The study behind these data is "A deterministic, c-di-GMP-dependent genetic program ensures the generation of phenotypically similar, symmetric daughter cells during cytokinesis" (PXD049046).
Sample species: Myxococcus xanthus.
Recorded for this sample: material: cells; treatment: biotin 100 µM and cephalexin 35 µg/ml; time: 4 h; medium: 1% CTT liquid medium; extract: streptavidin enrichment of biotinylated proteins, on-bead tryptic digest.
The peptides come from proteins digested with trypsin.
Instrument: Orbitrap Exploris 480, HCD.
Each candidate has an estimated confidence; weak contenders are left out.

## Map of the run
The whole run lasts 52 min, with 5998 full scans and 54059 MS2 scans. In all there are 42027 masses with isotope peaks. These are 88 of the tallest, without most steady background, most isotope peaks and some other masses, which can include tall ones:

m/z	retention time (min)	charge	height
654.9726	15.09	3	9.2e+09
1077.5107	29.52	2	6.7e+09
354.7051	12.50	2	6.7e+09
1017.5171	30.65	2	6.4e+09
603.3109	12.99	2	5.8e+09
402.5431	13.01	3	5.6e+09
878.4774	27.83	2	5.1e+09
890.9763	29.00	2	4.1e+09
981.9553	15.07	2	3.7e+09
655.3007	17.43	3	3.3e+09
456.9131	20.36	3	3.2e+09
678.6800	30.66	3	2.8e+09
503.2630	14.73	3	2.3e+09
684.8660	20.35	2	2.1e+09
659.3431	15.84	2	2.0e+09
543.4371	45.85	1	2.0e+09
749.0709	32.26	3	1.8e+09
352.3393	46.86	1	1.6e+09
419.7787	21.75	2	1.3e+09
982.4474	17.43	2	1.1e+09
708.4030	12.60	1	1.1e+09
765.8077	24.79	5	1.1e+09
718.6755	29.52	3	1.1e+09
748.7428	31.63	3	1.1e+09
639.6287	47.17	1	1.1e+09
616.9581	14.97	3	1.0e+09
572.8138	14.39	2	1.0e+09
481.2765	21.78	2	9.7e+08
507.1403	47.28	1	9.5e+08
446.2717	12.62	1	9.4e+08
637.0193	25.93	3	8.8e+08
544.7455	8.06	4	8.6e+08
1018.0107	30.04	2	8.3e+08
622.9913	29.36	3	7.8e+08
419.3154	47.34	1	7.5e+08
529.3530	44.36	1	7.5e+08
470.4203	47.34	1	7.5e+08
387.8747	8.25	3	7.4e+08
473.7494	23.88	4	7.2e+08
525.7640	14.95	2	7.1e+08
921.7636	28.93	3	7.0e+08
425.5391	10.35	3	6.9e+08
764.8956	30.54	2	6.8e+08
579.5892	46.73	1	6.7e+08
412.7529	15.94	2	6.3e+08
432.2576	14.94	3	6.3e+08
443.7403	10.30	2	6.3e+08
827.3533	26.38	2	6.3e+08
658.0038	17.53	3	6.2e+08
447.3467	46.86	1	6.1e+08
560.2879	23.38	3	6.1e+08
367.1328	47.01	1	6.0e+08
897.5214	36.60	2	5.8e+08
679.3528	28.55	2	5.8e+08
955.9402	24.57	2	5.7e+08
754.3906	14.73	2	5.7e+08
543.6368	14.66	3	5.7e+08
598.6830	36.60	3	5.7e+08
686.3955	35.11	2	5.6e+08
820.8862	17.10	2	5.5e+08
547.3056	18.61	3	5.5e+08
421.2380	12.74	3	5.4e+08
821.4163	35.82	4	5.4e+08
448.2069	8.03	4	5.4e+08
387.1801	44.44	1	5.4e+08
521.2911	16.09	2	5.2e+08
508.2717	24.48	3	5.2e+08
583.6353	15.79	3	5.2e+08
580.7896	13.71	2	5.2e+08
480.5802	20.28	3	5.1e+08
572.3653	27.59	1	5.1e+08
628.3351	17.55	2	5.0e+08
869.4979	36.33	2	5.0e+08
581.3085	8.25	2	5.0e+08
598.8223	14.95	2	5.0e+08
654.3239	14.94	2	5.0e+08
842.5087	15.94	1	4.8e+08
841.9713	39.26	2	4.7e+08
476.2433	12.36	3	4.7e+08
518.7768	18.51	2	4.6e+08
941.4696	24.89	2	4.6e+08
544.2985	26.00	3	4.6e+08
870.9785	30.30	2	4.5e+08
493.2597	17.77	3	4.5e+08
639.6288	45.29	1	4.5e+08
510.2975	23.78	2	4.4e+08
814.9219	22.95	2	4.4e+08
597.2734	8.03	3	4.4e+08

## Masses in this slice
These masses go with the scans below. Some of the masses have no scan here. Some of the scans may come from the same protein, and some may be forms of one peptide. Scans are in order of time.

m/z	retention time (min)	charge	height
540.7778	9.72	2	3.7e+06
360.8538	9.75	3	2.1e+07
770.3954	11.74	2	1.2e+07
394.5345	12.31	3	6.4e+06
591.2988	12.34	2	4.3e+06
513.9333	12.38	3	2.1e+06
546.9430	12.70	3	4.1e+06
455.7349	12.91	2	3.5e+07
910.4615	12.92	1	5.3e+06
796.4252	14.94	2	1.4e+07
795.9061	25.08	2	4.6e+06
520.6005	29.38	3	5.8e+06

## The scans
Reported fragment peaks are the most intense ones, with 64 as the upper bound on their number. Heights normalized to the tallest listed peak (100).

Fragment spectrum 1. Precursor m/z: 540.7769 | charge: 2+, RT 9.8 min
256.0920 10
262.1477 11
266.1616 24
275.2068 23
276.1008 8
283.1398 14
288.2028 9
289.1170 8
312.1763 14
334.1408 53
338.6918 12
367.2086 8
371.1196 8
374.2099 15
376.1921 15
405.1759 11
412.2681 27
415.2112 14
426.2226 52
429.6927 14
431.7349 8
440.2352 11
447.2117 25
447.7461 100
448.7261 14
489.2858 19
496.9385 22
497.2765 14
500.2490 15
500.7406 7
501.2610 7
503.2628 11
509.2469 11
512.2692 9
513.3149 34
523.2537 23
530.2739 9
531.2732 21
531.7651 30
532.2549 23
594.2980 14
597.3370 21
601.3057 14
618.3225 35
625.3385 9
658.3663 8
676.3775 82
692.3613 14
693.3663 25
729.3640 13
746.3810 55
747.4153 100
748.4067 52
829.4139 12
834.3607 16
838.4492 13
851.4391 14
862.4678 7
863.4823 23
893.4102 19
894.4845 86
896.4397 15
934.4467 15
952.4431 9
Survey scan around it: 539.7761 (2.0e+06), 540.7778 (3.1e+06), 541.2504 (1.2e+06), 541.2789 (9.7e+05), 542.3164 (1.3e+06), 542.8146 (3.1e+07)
Candidates:
1. GEFAYTHKK [0.99]
Protein: Elongation factor G 1 (fusA1, Q1D9P5)
Annotation:
266.1616  int. HK
275.2068  y2
334.1408  b3
338.6918  y5++
367.2086  int. THK
374.2099  y6++
405.1759  b4
412.2681  y3
447.7461  y7++
503.2628  y8-H2O++
512.2692  y8++
513.3149  y4
530.2739  int. YTHK
531.7651  parent-H2O++
658.3663  y5-H2O
676.3775  y5
747.4153  y6
894.4845  y7
934.4467  b8
Likely also present: STM(+15.99)QELNSR [z=2] - y3 376.1921, y5 618.3225, y6 746.3810, y7 893.4102

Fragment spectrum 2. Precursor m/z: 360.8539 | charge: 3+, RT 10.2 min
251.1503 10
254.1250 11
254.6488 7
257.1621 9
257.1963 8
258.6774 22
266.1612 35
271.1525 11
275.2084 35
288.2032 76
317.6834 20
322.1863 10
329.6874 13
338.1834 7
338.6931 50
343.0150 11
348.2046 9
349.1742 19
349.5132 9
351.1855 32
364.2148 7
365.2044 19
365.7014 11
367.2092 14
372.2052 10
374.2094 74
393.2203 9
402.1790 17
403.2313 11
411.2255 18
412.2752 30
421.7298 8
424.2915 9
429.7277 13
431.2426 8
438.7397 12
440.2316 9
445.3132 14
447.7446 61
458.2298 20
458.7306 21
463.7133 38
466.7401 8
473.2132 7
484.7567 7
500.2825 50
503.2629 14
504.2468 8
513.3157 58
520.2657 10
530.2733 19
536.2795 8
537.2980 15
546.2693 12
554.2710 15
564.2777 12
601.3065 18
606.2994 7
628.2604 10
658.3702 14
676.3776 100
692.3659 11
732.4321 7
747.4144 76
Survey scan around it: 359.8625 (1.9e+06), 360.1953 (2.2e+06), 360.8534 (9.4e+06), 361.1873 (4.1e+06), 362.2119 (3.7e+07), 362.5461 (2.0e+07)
Same neutral mass as scan 1, in a different charge state and at about the same time. The peaks in common include that scan's y2, y4, y5, y5++, y6, y6++ and y7++.
Candidates:
1. GEFAYTHKK [0.99]
Protein: Elongation factor G 1 (fusA1, Q1D9P5)
Annotation:
257.1621  y4++
257.1963  y2-H2O
266.1612  int. HK
275.2084  y2
329.6874  y5-H2O++
338.6931  y5++
365.2044  y6-H2O++
365.7014  y6-NH3++
367.2092  int. THK
374.2094  y6++
402.1790  int. YTH
438.7397  y7-H2O++
447.7446  y7++
473.2132  int. AYTH
503.2629  y8-H2O++
513.3157  y4
530.2733  int. YTHK
658.3702  y5-H2O
676.3776  y5
747.4144  y6

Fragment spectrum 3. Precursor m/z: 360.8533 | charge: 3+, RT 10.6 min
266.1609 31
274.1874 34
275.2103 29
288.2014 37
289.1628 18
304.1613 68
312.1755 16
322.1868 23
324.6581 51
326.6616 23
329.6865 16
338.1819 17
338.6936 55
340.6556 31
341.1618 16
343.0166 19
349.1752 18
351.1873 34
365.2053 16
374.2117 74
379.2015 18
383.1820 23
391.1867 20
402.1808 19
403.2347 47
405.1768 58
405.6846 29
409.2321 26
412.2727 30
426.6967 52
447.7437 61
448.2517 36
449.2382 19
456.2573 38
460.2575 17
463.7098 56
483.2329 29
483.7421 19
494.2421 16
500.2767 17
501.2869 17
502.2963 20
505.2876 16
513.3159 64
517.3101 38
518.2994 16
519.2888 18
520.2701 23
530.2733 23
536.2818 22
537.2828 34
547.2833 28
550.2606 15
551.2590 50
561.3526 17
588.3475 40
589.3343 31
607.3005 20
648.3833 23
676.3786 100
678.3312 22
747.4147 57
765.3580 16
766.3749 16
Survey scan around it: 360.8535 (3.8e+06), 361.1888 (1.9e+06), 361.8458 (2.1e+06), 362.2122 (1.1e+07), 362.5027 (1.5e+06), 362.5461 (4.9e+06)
The same neutral mass as scan 1, at another charge. The peaks in common include that scan's y2, y3, y4, y5, y5++, y6, y6++ and y7++.
Candidates:
1. GEFAYTHKK [0.99]
Protein: Elongation factor G 1 (fusA1, Q1D9P5)
Annotation:
275.2103  y2
329.6865  y5-H2O++
338.6936  y5++
365.2053  y6-H2O++
374.2117  y6++
402.1808  int. YTH
405.1768  b4
412.2727  y3
447.7437  y7++
513.3159  y4
530.2733  int. YTHK
676.3786  y5
747.4147  y6

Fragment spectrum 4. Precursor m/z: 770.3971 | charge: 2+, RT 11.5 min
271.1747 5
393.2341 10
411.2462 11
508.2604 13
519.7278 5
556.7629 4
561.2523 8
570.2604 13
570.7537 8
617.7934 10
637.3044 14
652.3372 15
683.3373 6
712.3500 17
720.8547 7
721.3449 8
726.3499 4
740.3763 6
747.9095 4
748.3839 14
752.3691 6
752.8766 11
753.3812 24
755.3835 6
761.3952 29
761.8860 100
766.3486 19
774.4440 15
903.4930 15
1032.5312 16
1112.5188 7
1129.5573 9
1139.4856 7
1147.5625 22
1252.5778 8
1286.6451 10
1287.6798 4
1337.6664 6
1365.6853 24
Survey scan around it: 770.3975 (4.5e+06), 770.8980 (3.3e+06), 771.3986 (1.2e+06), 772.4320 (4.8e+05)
Candidates:
1. VHRDEESGQTIIR [0.99]
Protein: Elongation factor G 1 (fusA1, Q1D9P5)
Annotation:
271.1747  y2-NH3
393.2341  b3
508.2604  b4
519.7278  b9++
561.2523  b10-H2O++
570.2604  b10++
617.7934  b11-H2O++
637.3044  b5
652.3372  y11++
683.3373  b12++
712.3500  y12-NH3++
720.8547  y12++
761.3952  parent-H2O++
761.8860  parent-NH3++
766.3486  b6
774.4440  y7
903.4930  y8
1032.5312  y9
1129.5573  y10-H2O
1139.4856  b10
1147.5625  y10
1252.5778  b11
1286.6451  y11-NH3
1365.6853  b12

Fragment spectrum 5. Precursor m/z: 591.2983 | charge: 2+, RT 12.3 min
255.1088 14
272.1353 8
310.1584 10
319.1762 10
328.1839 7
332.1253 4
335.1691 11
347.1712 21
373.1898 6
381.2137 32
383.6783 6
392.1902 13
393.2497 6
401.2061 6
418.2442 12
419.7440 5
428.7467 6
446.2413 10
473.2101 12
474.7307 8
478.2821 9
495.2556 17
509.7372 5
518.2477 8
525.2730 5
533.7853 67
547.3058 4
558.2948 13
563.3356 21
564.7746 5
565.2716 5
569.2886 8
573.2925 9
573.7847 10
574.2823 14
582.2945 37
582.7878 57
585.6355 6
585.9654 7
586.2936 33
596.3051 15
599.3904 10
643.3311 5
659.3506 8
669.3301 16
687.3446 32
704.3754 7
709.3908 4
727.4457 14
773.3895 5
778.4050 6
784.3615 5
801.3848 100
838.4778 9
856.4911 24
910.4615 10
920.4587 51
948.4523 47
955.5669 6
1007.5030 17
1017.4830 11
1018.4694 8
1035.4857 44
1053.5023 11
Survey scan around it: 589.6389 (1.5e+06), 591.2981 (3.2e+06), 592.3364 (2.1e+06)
Candidates:
1. DRSNLTNFSK [0.99]
Protein: Elongation factor G 1 (fusA1, Q1D9P5)
Annotation:
255.1088  b2-NH3
272.1353  b2
335.1691  b6-H2O++
381.2137  y3
392.1902  b7-H2O++
473.2101  b4
474.7307  b8++
495.2556  y4
509.7372  b9-NH3++
518.2477  b9++
525.2730  y9-NH3++
533.7853  y9++
582.2945  parent-H2O++
582.7878  parent-NH3++
586.2936  b5
596.3051  y5
659.3506  a6
669.3301  b6-H2O
687.3446  b6
709.3908  y6
773.3895  a7
784.3615  b7-NH3
801.3848  b7
910.4615  y8
920.4587  a8
948.4523  b8
1017.4830  b9-H2O
1035.4857  b9

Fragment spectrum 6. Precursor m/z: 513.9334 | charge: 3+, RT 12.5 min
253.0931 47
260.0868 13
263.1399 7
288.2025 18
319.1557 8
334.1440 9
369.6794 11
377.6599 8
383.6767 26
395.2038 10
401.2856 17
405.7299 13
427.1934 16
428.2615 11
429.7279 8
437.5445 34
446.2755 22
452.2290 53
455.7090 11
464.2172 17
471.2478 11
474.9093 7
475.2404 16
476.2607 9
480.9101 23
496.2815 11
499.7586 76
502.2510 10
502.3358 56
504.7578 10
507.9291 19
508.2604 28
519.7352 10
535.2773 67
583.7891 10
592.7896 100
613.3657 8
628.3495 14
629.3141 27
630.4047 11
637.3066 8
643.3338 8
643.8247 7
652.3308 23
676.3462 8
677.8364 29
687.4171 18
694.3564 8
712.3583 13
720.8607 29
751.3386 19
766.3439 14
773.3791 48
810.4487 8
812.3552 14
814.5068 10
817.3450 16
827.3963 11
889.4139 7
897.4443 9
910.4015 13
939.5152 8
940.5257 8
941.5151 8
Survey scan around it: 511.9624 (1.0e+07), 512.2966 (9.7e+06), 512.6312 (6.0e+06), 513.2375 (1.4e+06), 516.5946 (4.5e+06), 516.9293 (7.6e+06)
The same neutral mass as scan 4, at another charge. The peaks in common include that scan's b4, b5, b6, b9++, y11++ and y12++.
Candidates:
1. VHRDEESGQTIIR [0.99]
Protein: Elongation factor G 1 (fusA1, Q1D9P5)
Annotation:
288.2025  y2
319.1557  b5++
383.6767  b6++
401.2856  y3
427.1934  b7++
455.7090  b8++
480.9101  y12+++
502.3358  y4
507.9291  parent-H2O+++
508.2604  b4
519.7352  b9++
613.3657  y5-NH3
630.4047  y5
637.3066  b5
643.3338  y11-H2O++
643.8247  y11-NH3++
652.3308  y11++
687.4171  y6
712.3583  y12-NH3++
720.8607  y12++
766.3439  b6
910.4015  b8

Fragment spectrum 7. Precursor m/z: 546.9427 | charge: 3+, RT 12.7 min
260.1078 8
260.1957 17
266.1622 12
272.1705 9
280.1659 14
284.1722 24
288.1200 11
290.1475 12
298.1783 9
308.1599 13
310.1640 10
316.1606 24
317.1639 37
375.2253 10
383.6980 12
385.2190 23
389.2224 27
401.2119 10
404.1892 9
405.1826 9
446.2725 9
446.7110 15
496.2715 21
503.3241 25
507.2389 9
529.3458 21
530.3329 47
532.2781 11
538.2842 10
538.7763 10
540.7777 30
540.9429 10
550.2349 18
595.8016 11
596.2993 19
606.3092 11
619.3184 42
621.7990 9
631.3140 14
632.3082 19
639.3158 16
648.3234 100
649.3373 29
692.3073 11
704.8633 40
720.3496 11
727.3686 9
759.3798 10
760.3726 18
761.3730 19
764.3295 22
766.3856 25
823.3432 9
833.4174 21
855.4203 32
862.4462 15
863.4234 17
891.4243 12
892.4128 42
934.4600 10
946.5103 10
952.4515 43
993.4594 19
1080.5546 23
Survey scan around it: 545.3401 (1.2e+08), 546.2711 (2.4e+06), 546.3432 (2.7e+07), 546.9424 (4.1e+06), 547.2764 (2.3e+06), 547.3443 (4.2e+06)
Candidates:
1. ETISQKGEFAYTHK [0.99]
Protein: Elongation factor G 1 (fusA1, Q1D9P5)
Annotation:
266.1622  y2-H2O
284.1722  y2
310.1640  y5++
383.6980  y6++
385.2190  y3
401.2119  int. SQKG
540.7777  y9++
540.9429  parent-H2O+++
595.8016  y10-H2O++
596.2993  y10-NH3++
619.3184  y5
639.3158  y11-H2O++
648.3234  y11++
704.8633  y12++
727.3686  b7-NH3
766.3856  y6
855.4203  b8-H2O
952.4515  y8
1080.5546  y9

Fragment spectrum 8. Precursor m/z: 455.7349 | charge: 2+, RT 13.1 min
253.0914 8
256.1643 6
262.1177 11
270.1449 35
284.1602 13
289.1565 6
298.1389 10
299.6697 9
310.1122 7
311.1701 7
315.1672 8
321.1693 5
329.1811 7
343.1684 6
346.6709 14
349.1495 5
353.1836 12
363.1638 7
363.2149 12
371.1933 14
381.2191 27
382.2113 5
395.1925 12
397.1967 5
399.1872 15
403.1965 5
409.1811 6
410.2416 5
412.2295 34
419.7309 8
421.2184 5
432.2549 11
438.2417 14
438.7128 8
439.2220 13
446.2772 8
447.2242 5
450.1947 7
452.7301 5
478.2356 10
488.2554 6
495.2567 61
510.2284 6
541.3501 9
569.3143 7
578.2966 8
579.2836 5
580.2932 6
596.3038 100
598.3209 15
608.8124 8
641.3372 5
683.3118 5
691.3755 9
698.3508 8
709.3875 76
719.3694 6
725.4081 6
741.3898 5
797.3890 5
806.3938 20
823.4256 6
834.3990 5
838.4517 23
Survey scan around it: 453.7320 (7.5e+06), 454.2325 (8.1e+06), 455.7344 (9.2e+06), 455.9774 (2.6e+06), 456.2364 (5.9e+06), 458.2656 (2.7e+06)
Relative to scan 5, the neutral mass is about 271.13 Da lighter. The peaks in common include scan 5's y4, y5 and y6. Shifted by that mass: that scan's b5 to 315.1672 (b3 here).
Candidates:
1. SNLTNFSK [0.99]
Protein: Elongation factor G 1 (fusA1, Q1D9P5)
Annotation:
262.1177  int. NF
298.1389  b3-NH3
311.1701  int. NLT-H2O
315.1672  b3
329.1811  int. NLT
349.1495  int. NFS
363.1638  int. TNF
399.1872  b4-NH3
447.2242  parent-NH3++
478.2356  y4-NH3
495.2567  y4
578.2966  y5-H2O
579.2836  y5-NH3
596.3038  y5
691.3755  y6-H2O
709.3875  y6
823.4256  y7

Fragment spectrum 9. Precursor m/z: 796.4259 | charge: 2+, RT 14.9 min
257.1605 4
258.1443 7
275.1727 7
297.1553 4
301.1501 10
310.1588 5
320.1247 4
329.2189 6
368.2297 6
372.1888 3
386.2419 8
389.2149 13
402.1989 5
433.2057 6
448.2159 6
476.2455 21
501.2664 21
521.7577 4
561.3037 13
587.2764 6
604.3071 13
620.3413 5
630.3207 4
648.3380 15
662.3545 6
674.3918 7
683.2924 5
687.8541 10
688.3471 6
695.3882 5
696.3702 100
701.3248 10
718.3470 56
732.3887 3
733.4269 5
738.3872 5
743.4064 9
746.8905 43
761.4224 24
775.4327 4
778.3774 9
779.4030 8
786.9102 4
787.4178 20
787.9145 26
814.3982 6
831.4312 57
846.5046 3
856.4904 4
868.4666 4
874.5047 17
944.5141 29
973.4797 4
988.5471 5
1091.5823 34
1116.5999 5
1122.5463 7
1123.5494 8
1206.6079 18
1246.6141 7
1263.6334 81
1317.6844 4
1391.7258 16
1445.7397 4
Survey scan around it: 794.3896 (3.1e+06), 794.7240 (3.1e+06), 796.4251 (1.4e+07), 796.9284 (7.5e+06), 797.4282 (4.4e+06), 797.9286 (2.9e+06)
Candidates:
1. VTKGDFIINQSNQK [0.99]
Protein: Elongation factor G 1 (fusA1, Q1D9P5)
Annotation:
257.1605  y2-H2O
258.1443  y2-NH3
275.1727  y2
301.1501  int. KGD
320.1247  int. GDF
329.2189  b3
368.2297  b4-H2O
372.1888  y3-NH3
386.2419  b4
389.2149  y3
402.1989  int. TKGD
433.2057  int. GDFI
448.2159  int. KGDF
476.2455  y4
501.2664  b5
587.2764  y5-NH3
604.3071  y5
620.3413  a6
630.3207  b6-H2O
648.3380  b6
687.8541  y12-NH3++
696.3702  y12++
701.3248  y6-NH3
718.3470  y6
733.4269  a7
738.3872  y13-NH3++
743.4064  b7-H2O
746.8905  y13++
761.4224  b7
787.4178  parent-H2O++
787.9145  parent-NH3++
814.3982  y7-NH3
831.4312  y7
846.5046  a8
856.4904  b8-H2O
874.5047  b8
944.5141  y8
988.5471  b9
1091.5823  y9
1116.5999  b10
1206.6079  y10
1246.6141  y11-NH3
1263.6334  y11
1317.6844  b12
1391.7258  y12
1445.7397  b13

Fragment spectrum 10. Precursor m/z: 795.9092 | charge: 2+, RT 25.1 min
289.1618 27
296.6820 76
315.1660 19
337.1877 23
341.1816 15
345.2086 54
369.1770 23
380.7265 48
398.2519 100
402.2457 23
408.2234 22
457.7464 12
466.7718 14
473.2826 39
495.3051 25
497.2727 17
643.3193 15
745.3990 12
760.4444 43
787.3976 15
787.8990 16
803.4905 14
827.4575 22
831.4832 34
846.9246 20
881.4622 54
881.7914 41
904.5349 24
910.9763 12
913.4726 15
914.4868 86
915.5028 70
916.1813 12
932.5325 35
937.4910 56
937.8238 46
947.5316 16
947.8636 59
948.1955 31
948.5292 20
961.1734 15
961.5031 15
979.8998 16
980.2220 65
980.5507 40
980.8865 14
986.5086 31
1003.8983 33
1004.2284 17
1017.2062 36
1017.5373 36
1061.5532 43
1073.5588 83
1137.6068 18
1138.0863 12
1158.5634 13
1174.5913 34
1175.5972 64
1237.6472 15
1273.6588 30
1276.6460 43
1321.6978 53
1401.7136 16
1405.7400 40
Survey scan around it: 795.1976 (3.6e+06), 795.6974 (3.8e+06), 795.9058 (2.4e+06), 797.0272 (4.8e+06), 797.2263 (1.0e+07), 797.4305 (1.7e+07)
Against scan 8, this peptide measures about 680.35 Da heavier. Shared peaks include scan 8's b3. Moved by the same mass: scan 8's y4 to 1175.5972 (y8 here), y5 to 1276.6460 (y9 here).
Candidates:
1. SNLTNFSK(+226.08)ALNR [0.90]
Protein: Elongation factor G 1 (fusA1, Q1D9P5)
Annotation:
289.1618  y2
315.1660  b3
402.2457  y3
457.7464  y6++
473.2826  y4
643.3193  b10-NH3++
787.3976  parent-NH3++
787.8990  parent-NH3++ 13C
827.4575  y5
914.4868  y6
1061.5532  y7
1158.5634  y8-NH3
1175.5972  y8
1276.6460  y9

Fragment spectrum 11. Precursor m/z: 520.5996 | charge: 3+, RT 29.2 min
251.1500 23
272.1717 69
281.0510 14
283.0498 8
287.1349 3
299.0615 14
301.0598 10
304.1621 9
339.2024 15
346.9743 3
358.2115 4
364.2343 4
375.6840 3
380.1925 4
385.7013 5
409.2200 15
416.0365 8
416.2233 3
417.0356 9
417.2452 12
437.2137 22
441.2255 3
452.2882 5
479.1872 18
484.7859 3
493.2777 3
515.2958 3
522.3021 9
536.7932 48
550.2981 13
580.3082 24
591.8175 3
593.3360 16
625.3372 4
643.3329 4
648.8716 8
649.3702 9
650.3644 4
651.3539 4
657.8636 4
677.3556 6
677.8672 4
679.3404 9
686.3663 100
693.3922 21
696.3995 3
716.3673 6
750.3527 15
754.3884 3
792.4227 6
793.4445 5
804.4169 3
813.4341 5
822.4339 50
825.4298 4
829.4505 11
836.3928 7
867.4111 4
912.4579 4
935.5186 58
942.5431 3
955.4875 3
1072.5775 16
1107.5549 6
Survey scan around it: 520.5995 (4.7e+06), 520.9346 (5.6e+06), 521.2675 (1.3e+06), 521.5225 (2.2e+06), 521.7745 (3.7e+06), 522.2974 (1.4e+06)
Candidates:
1. GMGELHLEIYIER [0.99]
Protein: Elongation factor G 1 (fusA1, Q1D9P5)
Annotation:
251.1500  int. LH
287.1349  y2-NH3
304.1621  y2
364.2343  int. LHL
380.1925  int. ELH
417.2452  y3
437.2137  int. GELH
493.2777  int. ELHL
536.7932  y8++
580.3082  y4
593.3360  y9++
677.3556  y11-H2O++
686.3663  y11++
693.3922  y5
804.4169  y6-H2O
822.4339  y6
935.5186  y7
1072.5775  y8

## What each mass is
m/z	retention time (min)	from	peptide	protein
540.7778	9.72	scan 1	GEFAYTHKK	fusA1
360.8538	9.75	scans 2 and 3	GEFAYTHKK	fusA1
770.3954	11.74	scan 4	VHRDEESGQTIIR	fusA1
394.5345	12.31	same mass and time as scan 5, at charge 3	DRSNLTNFSK	fusA1
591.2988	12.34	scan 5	DRSNLTNFSK	fusA1
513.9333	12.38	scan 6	VHRDEESGQTIIR	fusA1
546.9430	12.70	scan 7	ETISQKGEFAYTHK	fusA1
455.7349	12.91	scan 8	SNLTNFSK	fusA1
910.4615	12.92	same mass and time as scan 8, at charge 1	SNLTNFSK	fusA1
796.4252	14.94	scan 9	VTKGDFIINQSNQK	fusA1
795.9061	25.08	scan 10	SNLTNFSK(+226.08)ALNR	fusA1
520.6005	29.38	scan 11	GMGELHLEIYIER	fusA1

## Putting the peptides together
- Scans 1, 2, 3, 4, 5, 6, 7, 8, 9, 10 and 11: 8 peptides of Elongation factor G 1 (fusA1, Q1D9P5). These scans cover residues 336-349, 416-429, 439-464 and 484-498 of its 704 residues.